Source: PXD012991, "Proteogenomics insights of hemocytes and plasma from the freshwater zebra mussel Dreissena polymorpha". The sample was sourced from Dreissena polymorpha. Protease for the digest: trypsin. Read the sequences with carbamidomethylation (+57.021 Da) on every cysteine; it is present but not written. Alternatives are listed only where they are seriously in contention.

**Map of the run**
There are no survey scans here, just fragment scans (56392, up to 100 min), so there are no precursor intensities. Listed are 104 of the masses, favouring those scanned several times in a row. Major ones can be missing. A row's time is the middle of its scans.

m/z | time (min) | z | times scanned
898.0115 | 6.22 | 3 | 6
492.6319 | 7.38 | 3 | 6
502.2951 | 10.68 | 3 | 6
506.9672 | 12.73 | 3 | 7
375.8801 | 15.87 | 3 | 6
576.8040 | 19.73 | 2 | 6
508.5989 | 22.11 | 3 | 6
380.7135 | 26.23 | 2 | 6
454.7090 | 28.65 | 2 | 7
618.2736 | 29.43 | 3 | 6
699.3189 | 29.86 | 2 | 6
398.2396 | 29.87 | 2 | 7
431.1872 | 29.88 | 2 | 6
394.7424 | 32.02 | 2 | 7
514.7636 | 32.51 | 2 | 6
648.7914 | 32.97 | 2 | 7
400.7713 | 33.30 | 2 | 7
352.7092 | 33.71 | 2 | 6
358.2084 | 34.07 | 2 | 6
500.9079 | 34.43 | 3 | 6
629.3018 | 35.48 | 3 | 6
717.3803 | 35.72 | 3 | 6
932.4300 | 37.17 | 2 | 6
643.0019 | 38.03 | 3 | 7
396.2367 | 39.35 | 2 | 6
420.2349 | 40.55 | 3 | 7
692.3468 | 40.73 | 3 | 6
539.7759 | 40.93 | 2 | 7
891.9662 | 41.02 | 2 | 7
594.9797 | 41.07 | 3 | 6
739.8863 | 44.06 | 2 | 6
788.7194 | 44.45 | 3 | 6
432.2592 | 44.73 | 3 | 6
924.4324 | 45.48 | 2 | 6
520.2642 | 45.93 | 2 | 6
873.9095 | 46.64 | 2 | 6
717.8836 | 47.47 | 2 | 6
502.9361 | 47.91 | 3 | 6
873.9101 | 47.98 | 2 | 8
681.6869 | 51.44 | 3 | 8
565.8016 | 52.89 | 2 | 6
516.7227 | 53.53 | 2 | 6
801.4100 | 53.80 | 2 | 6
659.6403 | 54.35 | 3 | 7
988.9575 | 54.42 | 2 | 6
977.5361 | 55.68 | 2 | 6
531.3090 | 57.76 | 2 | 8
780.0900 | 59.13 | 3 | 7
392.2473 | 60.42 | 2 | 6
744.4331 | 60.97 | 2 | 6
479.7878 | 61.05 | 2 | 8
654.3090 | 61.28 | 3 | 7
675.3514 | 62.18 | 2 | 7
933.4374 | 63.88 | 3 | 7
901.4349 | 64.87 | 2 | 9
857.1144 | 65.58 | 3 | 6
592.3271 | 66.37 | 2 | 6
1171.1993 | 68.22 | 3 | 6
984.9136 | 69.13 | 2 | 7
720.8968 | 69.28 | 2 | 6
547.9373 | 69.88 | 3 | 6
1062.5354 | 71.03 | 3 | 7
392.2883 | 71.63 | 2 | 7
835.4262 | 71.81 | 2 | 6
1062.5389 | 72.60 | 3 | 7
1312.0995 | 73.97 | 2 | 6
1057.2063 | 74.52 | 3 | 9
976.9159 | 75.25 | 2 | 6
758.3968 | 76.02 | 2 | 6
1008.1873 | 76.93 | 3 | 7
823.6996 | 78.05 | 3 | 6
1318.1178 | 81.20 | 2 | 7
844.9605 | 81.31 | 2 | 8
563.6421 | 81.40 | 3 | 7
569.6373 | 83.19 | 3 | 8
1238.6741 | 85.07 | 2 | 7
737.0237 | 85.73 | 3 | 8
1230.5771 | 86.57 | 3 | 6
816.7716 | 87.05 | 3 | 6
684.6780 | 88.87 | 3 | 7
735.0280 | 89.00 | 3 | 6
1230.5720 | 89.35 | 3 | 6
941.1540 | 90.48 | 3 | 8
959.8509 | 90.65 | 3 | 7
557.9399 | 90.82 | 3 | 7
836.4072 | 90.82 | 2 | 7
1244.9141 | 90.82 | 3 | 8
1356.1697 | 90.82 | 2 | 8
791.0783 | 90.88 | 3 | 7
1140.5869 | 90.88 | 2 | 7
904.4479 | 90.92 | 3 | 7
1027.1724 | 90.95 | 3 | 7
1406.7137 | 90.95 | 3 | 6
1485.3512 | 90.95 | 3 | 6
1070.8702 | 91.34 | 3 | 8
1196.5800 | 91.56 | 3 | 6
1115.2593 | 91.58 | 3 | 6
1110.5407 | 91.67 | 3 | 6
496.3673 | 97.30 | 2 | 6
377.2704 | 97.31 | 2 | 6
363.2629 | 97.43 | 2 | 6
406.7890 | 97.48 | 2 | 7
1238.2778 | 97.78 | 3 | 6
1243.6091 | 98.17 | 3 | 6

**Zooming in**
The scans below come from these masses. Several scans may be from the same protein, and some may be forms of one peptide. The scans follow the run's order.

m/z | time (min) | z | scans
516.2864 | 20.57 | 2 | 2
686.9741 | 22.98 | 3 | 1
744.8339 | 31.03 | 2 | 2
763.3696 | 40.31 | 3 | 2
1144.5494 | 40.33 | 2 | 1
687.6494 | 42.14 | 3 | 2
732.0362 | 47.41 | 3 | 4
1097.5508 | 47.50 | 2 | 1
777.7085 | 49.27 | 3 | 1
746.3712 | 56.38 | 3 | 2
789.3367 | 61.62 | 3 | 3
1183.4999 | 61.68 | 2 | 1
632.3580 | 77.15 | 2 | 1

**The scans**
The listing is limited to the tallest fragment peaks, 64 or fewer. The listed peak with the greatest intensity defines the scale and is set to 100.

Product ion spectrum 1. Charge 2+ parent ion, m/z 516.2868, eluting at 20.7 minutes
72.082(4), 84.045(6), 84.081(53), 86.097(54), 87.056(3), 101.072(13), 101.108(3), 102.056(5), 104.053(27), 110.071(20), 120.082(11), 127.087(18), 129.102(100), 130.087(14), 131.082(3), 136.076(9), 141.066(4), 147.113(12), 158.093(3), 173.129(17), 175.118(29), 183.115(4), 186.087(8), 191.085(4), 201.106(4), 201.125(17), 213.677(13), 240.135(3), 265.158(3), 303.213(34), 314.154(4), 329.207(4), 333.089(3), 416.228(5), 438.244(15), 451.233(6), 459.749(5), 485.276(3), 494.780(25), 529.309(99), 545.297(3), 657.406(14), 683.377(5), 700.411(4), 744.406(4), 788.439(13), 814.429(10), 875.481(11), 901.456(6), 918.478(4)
Assigned peaks: 175.118 is y1; 303.213 is y2; 529.309 is y4; 265.158 is y4++; 700.411 is y5; 416.228 is y6++; 918.478 is y7; 459.749 is y7++; 201.125 is b2; 158.093 is y1-NH3; 683.377 is y5-NH3; 814.429 is y6-NH3; 901.456 is y7-NH3; 451.233 is y7-NH3++; 183.115 is b2-H2O; 314.154 is b3-H2O; 173.129 is a2; 84.045 is immonium E-H2O; 84.081 is immonium K-NH3; 86.097 is immonium L/I; 101.108 is immonium K; 102.056 is immonium E; 104.053 is immonium M
Peptide call: LSMK[+43.0058]PEKR, probable, 90%
From: Actin-modulator (DPMN_121119, A0A9D4GPX7)

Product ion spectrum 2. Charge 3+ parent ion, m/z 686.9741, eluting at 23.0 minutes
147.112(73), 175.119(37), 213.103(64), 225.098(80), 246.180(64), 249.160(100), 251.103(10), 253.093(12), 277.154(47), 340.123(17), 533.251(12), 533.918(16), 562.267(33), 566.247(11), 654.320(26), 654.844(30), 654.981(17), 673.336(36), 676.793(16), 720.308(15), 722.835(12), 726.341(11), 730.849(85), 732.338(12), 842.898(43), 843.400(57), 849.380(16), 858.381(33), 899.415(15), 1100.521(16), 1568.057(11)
Assigned peaks: no ion series assigned
Peptide call: no confident match

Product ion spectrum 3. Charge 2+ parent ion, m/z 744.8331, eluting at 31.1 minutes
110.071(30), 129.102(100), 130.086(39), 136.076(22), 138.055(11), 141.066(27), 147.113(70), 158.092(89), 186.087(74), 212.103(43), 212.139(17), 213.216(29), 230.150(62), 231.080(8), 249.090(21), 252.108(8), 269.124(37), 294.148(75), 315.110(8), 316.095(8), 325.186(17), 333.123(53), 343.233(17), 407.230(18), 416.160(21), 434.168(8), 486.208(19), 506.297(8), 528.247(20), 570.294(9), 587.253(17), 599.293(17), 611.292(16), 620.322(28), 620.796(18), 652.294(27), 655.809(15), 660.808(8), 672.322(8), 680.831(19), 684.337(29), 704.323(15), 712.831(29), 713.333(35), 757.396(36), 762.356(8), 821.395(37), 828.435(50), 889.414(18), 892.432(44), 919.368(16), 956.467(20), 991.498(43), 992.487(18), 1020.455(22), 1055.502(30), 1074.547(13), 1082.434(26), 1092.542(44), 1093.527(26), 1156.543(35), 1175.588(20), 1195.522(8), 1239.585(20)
Assigned peaks: 147.113 is y1; 294.148 is y2; 407.230 is y3; 570.294 is y4; 684.337 is y5; 821.395 is y6; 892.432 is y7; 1055.502 is y8; 528.247 is y8++; 1156.543 is y9; 652.294 is y10++; 186.087 is b2; 333.123 is b3; 434.168 is b4; 919.368 is b8; 1082.434 is b9; 1195.522 is b10; 129.102 is y1-H2O; 130.086 is y1-NH3; 230.150 is y2-CH4SO; 343.233 is y3-CH4SO; 506.297 is y4-CH4SO; 757.396 is y6-CH4SO; 828.435 is y7-CH4SO; 991.498 is y8-CH4SO; 1092.542 is y9-CH4SO; 1239.585 is y10-CH4SO; 269.124 is b3-CH4SO; 315.110 is b3-H2O; 316.095 is b3-NH3; 416.160 is b4-H2O; 158.092 is a2; 712.831 is precursor-CH4SO++; 231.080 is int M[+15.9949]T-H2O; 249.090 is int M[+15.9949]T; 252.108 is int HN; 486.208 is int YAHN; 110.071 is immonium H; 136.076 is immonium Y; 713.333 is precursor-CH4SO++ M+1
Peptide call: NAM[+15.9949]TYAHNYLM[+15.9949]K, secure, 99%
From: Actin-modulator (DPMN_121119, A0A9D4GPX7)

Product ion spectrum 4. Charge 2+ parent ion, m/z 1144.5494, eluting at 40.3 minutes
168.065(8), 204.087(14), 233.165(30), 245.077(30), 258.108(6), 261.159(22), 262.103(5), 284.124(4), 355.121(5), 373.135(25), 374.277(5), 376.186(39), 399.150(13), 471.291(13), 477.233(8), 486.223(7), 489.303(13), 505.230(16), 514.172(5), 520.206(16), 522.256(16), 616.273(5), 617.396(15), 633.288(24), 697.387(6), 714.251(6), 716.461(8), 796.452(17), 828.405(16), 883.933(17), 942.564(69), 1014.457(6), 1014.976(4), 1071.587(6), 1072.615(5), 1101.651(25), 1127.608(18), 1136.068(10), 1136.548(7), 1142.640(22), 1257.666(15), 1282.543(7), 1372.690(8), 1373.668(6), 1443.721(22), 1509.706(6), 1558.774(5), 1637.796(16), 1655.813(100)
Assigned peaks: 374.277 is y3; 489.303 is y4; 617.396 is y5; 716.461 is y6; 942.564 is y8; 1071.587 is y9; 1142.640 is y10; 1257.666 is y11; 1372.690 is y12; 1443.721 is y13; 1558.774 is y14; 1655.813 is y15; 828.405 is y15++; 1014.457 is y18++; 261.159 is b2; 376.186 is b3; 505.230 is b4; 633.288 is b5; 471.291 is y4-H2O; 1637.796 is y15-H2O; 883.933 is y16-NH3++; 233.165 is a2; 477.233 is a4; 245.077 is int DE; 258.108 is int EQ; 284.124 is int PDA; 373.135 is int DEQ; 399.150 is int PDAD; 697.387 is int PEVKDK
Peptide call: FLDEQPDADDAEPEVKDKVK, secure, 99%
From: Actin-modulator (DPMN_121119, A0A9D4GPX7)

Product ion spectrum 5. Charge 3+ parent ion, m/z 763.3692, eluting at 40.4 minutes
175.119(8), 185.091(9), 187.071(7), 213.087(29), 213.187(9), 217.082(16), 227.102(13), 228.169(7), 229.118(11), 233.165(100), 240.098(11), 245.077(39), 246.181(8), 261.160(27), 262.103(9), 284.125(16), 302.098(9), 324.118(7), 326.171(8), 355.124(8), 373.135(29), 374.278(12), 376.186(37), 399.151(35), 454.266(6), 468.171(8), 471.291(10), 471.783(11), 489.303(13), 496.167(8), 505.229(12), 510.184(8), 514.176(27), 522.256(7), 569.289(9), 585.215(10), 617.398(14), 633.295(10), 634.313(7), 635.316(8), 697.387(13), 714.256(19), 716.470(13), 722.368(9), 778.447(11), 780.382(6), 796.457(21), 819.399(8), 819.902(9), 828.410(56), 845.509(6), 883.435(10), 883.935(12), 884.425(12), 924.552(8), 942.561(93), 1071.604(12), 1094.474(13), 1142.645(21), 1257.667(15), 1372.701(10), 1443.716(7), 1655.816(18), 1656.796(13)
Same neutral mass as scan 4, at another charge and at about the same time. The peaks in common include that scan's y6, y8, y9, y10, y11, y12, y15 and y15++.
Assigned peaks: 246.181 is y2; 374.278 is y3; 489.303 is y4; 617.398 is y5; 716.470 is y6; 845.509 is y7; 942.561 is y8; 471.783 is y8++; 1071.604 is y9; 1142.645 is y10; 1257.667 is y11; 1372.701 is y12; 722.368 is y13++; 1655.816 is y15; 828.410 is y15++; 261.160 is b2; 376.186 is b3; 505.229 is b4; 228.169 is y2-H2O; 471.291 is y4-H2O; 924.552 is y8-H2O; 819.399 is y15-H2O++; 819.902 is y15-NH3++; 883.435 is y16-H2O++; 233.165 is a2; 185.091 is int PD-CO; 187.071 is int DA; 213.087 is int PD; 217.082 is int DE-CO; 227.102 is int EP; 229.118 is int LD; 245.077 is int DE; 284.125 is int PDA; 302.098 is int DAD; 326.171 is int PEV; 355.124 is int DEQ-H2O; 373.135 is int DEQ; 399.151 is int PDAD; 454.266 is int PEVK; 514.176 is int PDADD; 569.289 is int PEVKD; 585.215 is int PDADDA; 697.387 is int PEVKDK; 883.935 is y16-H2O++ M+1
Peptide call: FLDEQPDADDAEPEVKDKVK, secure, 99%
From: Actin-modulator (DPMN_121119, A0A9D4GPX7)

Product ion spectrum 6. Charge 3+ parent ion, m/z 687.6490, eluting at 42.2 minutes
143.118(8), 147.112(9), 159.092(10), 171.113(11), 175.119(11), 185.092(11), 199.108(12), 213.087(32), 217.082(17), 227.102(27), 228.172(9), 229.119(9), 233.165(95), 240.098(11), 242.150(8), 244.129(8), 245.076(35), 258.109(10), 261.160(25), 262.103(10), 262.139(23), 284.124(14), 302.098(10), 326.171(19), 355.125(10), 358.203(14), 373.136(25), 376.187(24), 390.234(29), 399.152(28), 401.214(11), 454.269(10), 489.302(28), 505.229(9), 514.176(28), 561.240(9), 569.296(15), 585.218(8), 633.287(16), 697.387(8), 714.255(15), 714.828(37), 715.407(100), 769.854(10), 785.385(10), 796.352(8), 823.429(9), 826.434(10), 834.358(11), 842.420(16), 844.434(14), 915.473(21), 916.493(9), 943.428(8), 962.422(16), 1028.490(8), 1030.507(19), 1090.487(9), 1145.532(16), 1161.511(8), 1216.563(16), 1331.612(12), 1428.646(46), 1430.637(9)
Against scan 4, the neutral mass is about 227.16 Da lighter. Shared peaks include that scan's b2, b3, b4 and b5. Shifted by that mass: that scan's y3 to 147.112 (y1 here), y4 to 262.139 (y2 here), y5 to 390.234 (y3 here), y6 to 489.302 (y4 here), y9 to 844.434 (y7 here).
Assigned peaks: 147.112 is y1; 262.139 is y2; 390.234 is y3; 489.302 is y4; 358.203 is y6++; 844.434 is y7; 915.473 is y8; 1030.507 is y9; 1145.532 is y10; 1216.563 is y11; 1428.646 is y13; 714.828 is y13++; 261.160 is b2; 376.187 is b3; 505.229 is b4; 633.287 is b5; 244.129 is y2-H2O; 697.387 is y6-H2O; 826.434 is y7-H2O; 769.854 is y14-H2O++; 233.165 is a2; 185.092 is int PD-CO; 199.108 is int EP-CO; 213.087 is int PD; 217.082 is int DE-CO; 227.102 is int EP; 228.172 is int VK; 229.119 is int LD; 240.098 is int EQ-H2O; 245.076 is int DE; 258.109 is int EQ; 284.124 is int PDA; 302.098 is int DAD; 326.171 is int PEV; 355.125 is int DEQ-H2O; 373.136 is int DEQ; 399.152 is int PDAD; 454.269 is int PEVK; 514.176 is int PDADD; 569.296 is int PEVKD; 585.218 is int PDADDA
Peptide call: FLDEQPDADDAEPEVKDK, secure, 99%
From: Actin-modulator (DPMN_121119, A0A9D4GPX7)

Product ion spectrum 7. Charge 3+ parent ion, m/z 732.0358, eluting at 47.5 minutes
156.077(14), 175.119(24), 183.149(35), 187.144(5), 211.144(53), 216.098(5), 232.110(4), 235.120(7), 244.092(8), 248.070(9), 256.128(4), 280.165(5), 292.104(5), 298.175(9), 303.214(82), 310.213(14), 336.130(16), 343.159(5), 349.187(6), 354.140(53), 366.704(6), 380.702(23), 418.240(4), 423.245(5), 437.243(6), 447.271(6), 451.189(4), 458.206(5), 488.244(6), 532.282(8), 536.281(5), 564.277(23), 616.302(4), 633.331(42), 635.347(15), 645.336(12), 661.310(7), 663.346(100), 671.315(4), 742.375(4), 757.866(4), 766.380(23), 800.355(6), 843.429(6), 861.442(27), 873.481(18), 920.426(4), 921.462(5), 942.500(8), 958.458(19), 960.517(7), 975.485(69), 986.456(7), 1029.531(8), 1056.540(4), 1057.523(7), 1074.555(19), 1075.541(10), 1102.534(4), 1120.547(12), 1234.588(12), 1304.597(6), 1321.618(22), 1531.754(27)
Assigned peaks: 175.119 is y1; 303.214 is y2; 418.240 is y3; 532.282 is y4; 633.331 is y5; 366.704 is y6++; 861.442 is y7; 975.485 is y8; 488.244 is y8++; 1074.555 is y9; 1234.588 is y10; 1321.618 is y11; 661.310 is y11++; 1531.754 is y13; 766.380 is y13++; 354.140 is b3; 451.189 is b4; 564.277 is b5; 663.346 is b6; 380.702 is b7++; 873.481 is b8; 437.243 is b8++; 960.517 is b9; 1120.547 is b10; 616.302 is y5-NH3; 843.429 is y7-H2O; 958.458 is y8-NH3; 1056.540 is y9-H2O; 1057.523 is y9-NH3; 1304.597 is y11-NH3; 757.866 is y13-NH3++; 336.130 is b3-H2O; 645.336 is b6-H2O; 942.500 is b9-H2O; 1102.534 is b10-H2O; 536.281 is a5; 635.347 is a6; 183.149 is int PL-CO; 211.144 is int PL; 216.098 is int TN; 235.120 is int HP; 244.092 is int NE; 248.070 is int SC; 280.165 is int PIS-H2O; 298.175 is int PIS; 310.213 is int PLV; 343.159 is int VNE; 447.271 is int HPLV; 458.206 is int PISC; 671.315 is int PISCVN
Peptide call: TDHPLVPISCVNEVTNDKR, secure, 99%
From: Actin-modulator (DPMN_121119, A0A9D4GPX7)

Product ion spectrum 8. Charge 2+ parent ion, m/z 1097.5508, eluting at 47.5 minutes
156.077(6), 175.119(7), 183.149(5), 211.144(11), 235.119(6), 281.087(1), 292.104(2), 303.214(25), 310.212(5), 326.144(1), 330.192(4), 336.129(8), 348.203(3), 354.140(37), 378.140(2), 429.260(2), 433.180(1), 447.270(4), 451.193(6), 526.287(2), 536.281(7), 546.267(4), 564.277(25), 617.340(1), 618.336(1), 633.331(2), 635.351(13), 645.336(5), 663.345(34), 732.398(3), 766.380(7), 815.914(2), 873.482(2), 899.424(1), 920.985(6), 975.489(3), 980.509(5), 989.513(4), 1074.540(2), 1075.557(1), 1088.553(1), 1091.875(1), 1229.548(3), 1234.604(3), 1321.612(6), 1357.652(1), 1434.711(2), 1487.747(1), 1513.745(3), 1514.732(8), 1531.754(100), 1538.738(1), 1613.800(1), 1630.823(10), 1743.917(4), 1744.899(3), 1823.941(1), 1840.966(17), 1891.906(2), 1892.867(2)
Same neutral mass as scan 7, at another charge and at about the same time. Recurring here: that scan's b8, y1, y2, y5, y8, y11, y13 and y13++.
Assigned peaks: 175.119 is y1; 303.214 is y2; 633.331 is y5; 732.398 is y6; 975.489 is y8; 1321.612 is y11; 1434.711 is y12; 1531.754 is y13; 766.380 is y13++; 1630.823 is y14; 815.914 is y14++; 1743.917 is y15; 1840.966 is y16; 920.985 is y16++; 989.513 is y17++; 354.140 is b3; 451.193 is b4; 564.277 is b5; 663.345 is b6; 873.482 is b8; 1513.745 is y13-H2O; 1514.732 is y13-NH3; 1613.800 is y14-NH3; 1823.941 is y16-NH3; 980.509 is y17-H2O++; 336.129 is b3-H2O; 433.180 is b4-H2O; 546.267 is b5-H2O; 645.336 is b6-H2O; 326.144 is a3; 536.281 is a5; 635.351 is a6; 1088.553 is precursor-H2O++; 183.149 is int PL-CO; 211.144 is int PL; 235.119 is int HP; 310.212 is int PLV; 348.203 is int HPL; 447.270 is int HPLV
Peptide call: TDHPLVPISCVNEVTNDKR, secure, 99%
From: Actin-modulator (DPMN_121119, A0A9D4GPX7)

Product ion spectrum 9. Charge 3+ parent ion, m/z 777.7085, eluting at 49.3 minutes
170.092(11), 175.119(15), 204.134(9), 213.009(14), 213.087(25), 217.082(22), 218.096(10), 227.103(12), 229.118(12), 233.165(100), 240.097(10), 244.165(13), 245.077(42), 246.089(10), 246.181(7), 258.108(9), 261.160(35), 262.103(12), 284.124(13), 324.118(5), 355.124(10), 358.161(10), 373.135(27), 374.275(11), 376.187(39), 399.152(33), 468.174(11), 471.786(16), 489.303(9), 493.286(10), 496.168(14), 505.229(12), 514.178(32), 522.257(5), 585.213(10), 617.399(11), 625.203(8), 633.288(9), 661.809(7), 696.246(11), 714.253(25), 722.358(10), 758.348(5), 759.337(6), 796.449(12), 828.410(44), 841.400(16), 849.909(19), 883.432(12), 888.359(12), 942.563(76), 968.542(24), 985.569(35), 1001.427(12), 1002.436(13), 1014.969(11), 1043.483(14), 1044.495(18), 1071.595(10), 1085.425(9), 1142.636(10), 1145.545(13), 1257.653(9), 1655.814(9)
Assigned peaks: no ion series assigned
Peptide call: unknown

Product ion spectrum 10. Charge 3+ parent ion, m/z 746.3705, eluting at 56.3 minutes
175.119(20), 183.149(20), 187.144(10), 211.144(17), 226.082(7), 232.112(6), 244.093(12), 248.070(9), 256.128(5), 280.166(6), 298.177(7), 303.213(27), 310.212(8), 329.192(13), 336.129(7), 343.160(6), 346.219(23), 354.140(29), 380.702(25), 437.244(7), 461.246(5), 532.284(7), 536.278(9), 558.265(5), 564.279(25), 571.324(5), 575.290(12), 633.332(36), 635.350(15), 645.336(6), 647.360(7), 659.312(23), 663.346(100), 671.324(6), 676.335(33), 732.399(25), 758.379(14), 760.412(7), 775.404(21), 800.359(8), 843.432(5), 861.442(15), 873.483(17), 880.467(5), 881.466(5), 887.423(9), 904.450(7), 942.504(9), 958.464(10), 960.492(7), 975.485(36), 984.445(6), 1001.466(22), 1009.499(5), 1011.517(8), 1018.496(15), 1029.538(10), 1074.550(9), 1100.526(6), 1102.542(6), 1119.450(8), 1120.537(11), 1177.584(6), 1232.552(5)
Compared with scan 8, the neutral mass is about 43.00 Da heavier. Recurring here: scan 8's b3, b5, b6, b8 and y1. Shifted by that mass: that scan's y2 to 346.219, y5 to 676.335, y6 to 775.404, y8 to 1018.496.
Assigned peaks: 175.119 is y1; 346.219 is y2; 461.246 is y3; 575.290 is y4; 676.335 is y5; 775.404 is y6; 904.450 is y7; 1018.496 is y8; 354.140 is b3; 564.279 is b5; 663.346 is b6; 380.702 is b7++; 873.483 is b8; 437.244 is b8++; 1120.537 is b10; 329.192 is y2-NH3; 558.265 is y4-NH3; 659.312 is y5-NH3; 758.379 is y6-NH3; 887.423 is y7-NH3; 1001.466 is y8-NH3; 1100.526 is y9-NH3; 336.129 is b3-H2O; 645.336 is b6-H2O; 1102.542 is b10-H2O; 536.278 is a5; 635.350 is a6; 183.149 is int PL-CO; 211.144 is int PL; 226.082 is int NE-H2O; 244.093 is int NE; 248.070 is int SC; 280.166 is int PIS-H2O; 298.177 is int PIS; 310.212 is int PLV; 343.160 is int VNE
Peptide call: TDHPLVPISCVNEVTNDK[+43.0058]R, probable, 90%
From: Actin-modulator (DPMN_121119, A0A9D4GPX7)

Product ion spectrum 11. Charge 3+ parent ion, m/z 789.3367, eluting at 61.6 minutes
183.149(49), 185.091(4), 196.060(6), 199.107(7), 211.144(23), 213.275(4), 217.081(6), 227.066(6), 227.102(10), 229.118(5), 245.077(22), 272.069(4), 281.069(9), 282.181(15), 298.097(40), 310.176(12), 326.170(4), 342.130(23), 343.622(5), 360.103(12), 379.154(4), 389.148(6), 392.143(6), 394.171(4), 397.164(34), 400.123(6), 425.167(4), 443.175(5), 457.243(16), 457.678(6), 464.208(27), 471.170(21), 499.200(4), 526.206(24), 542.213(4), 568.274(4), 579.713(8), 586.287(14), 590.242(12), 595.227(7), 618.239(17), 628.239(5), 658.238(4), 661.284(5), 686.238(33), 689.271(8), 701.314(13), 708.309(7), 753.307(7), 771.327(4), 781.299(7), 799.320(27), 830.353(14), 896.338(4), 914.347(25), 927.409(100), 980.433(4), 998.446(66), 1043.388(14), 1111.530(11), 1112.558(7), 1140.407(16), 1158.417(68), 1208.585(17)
Assigned peaks: 310.176 is y2; 457.243 is y3; 586.287 is y4; 701.314 is y5; 830.353 is y6; 927.409 is y7; 464.208 is y7++; 998.446 is y8; 1111.530 is y9; 1208.585 is y10; 298.097 is b2; 397.164 is b3; 526.206 is b4; 686.238 is b5; 343.622 is b5++; 799.320 is b6; 914.347 is b7; 457.678 is b7++; 1043.388 is b8; 1158.417 is b9; 579.713 is b9++; 628.239 is b10++; 568.274 is y4-H2O; 980.433 is y8-H2O; 379.154 is b3-H2O; 896.338 is b7-H2O; 1140.407 is b9-H2O; 771.327 is a6; 183.149 is int PI-CO; 199.107 is int PE-CO; 211.144 is int PI; 217.081 is int DE-CO; 227.066 is int DE-H2O; 227.102 is int PE; 229.118 is int VE; 245.077 is int DE; 282.181 is int PIA; 326.170 is int DPI; 342.130 is int EDP; 360.103 is int DED; 389.148 is int VEC; 392.143 is int DEF; 471.170 is int PEDE; 618.239 is int PEDEF; 781.299 is int PEDEFY
Peptide call: CHVECLDEDPIAPEDEFYK, secure, 99%
From: Actin-modulator (DPMN_121119, A0A9D4GPX7)

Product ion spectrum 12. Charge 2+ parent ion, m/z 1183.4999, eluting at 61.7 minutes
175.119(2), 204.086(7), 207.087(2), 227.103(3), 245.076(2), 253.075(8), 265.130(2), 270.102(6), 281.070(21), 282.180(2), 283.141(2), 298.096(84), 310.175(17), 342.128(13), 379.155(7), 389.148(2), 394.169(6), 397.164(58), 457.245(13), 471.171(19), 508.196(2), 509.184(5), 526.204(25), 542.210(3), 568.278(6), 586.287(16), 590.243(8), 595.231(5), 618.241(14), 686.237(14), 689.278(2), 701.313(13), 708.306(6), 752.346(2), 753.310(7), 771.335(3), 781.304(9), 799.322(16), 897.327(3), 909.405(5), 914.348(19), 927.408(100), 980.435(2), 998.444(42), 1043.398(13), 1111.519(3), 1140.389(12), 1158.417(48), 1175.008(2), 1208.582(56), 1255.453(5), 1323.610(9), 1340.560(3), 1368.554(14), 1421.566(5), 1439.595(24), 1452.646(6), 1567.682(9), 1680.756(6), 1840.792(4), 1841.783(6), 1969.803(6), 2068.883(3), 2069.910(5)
Same neutral mass as scan 11, in a different charge state and at about the same time. The peaks in common include scan 11's y2, y3, y4, y5, y7, y8, y9 and y10.
Assigned peaks: 310.175 is y2; 457.245 is y3; 586.287 is y4; 701.313 is y5; 927.408 is y7; 998.444 is y8; 1111.519 is y9; 1208.582 is y10; 1323.610 is y11; 1452.646 is y12; 1567.682 is y13; 1680.756 is y14; 1840.792 is y15; 2068.883 is y17; 298.096 is b2; 397.164 is b3; 526.204 is b4; 686.237 is b5; 799.322 is b6; 914.348 is b7; 1043.398 is b8; 1158.417 is b9; 1368.554 is b11; 1439.595 is b12; 568.278 is y4-H2O; 909.405 is y7-H2O; 980.435 is y8-H2O; 379.155 is b3-H2O; 508.196 is b4-H2O; 781.304 is b6-H2O; 1421.566 is b12-H2O; 270.102 is a2; 1340.560 is a11; 227.103 is int PE; 245.076 is int DE; 282.180 is int PIA; 342.128 is int EDP; 389.148 is int VEC; 471.171 is int PEDE; 618.241 is int PEDEF; 1841.783 is y15 M+1
Peptide call: CHVECLDEDPIAPEDEFYK, secure, 99%
From: Actin-modulator (DPMN_121119, A0A9D4GPX7)

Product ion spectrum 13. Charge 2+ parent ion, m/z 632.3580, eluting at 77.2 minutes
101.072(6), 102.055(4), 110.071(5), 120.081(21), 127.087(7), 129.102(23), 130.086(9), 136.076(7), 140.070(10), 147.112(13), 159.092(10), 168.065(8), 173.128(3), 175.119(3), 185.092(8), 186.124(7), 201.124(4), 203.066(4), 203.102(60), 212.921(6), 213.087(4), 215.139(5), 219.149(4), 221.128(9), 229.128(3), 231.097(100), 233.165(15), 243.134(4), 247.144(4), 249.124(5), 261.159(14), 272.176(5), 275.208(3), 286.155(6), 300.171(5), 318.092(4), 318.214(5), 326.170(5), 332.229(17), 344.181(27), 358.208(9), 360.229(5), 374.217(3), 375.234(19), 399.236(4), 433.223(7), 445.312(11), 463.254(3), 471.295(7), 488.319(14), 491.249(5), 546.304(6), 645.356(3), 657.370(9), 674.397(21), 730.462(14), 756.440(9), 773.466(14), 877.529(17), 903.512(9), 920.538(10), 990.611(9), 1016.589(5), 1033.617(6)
Assigned peaks: 147.112 is y1; 318.214 is y2; 375.234 is y3; 488.319 is y4; 674.397 is y5; 773.466 is y6; 920.538 is y7; 1033.617 is y8; 231.097 is b2; 344.181 is b3; 491.249 is b4; 129.102 is y1-H2O; 130.086 is y1-NH3; 358.208 is y3-NH3; 471.295 is y4-NH3; 657.370 is y5-NH3; 756.440 is y6-NH3; 903.512 is y7-NH3; 1016.589 is y8-NH3; 213.087 is b2-H2O; 326.170 is b3-H2O; 203.102 is a2; 463.254 is a4; 215.139 is int EL-CO; 219.149 is int FV-CO; 229.128 is int GK[+43.0058]; 233.165 is int LF-CO; 243.134 is int EL; 247.144 is int FV; 261.159 is int LF; 272.176 is int WI-CO; 286.155 is int VW; 300.171 is int WI; 360.229 is int LFV; 399.236 is int VWI; 433.223 is int FVW; 546.304 is int LFVW; 102.055 is immonium E; 120.081 is immonium F; 159.092 is immonium W
Peptide call: TELFVWIGK[+43.0058]K, probable, 90%
From: Actin-modulator (DPMN_121119, A0A9D4GPX7)

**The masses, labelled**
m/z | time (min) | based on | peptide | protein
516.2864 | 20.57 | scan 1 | LSMK[+43.0058]PEKR | Actin-modulator (A0A9D4GPX7)
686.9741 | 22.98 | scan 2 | unlabelled | -
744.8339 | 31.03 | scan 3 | NAM[+15.9949]TYAHNYLM[+15.9949]K | Actin-modulator (A0A9D4GPX7)
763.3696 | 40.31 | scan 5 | FLDEQPDADDAEPEVKDKVK | Actin-modulator (A0A9D4GPX7)
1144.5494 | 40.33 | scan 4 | FLDEQPDADDAEPEVKDKVK | Actin-modulator (A0A9D4GPX7)
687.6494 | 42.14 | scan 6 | FLDEQPDADDAEPEVKDK | Actin-modulator (A0A9D4GPX7)
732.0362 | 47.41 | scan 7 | TDHPLVPISCVNEVTNDKR | Actin-modulator (A0A9D4GPX7)
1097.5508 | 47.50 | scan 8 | TDHPLVPISCVNEVTNDKR | Actin-modulator (A0A9D4GPX7)
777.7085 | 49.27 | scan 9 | unlabelled | -
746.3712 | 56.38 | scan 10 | TDHPLVPISCVNEVTNDK[+43.0058]R | Actin-modulator (A0A9D4GPX7)
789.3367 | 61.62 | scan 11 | CHVECLDEDPIAPEDEFYK | Actin-modulator (A0A9D4GPX7)
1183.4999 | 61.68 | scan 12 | CHVECLDEDPIAPEDEFYK | Actin-modulator (A0A9D4GPX7)
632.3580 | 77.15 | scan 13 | TELFVWIGK[+43.0058]K | Actin-modulator (A0A9D4GPX7)

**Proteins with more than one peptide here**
- Scans 1, 3, 4, 5, 6, 7, 8, 10, 11, 12 and 13: 7 peptides of Actin-modulator (DPMN_121119, A0A9D4GPX7). These scans cover residues 234-272, 284-291, 312-321 and 329-359 of its 366 residues.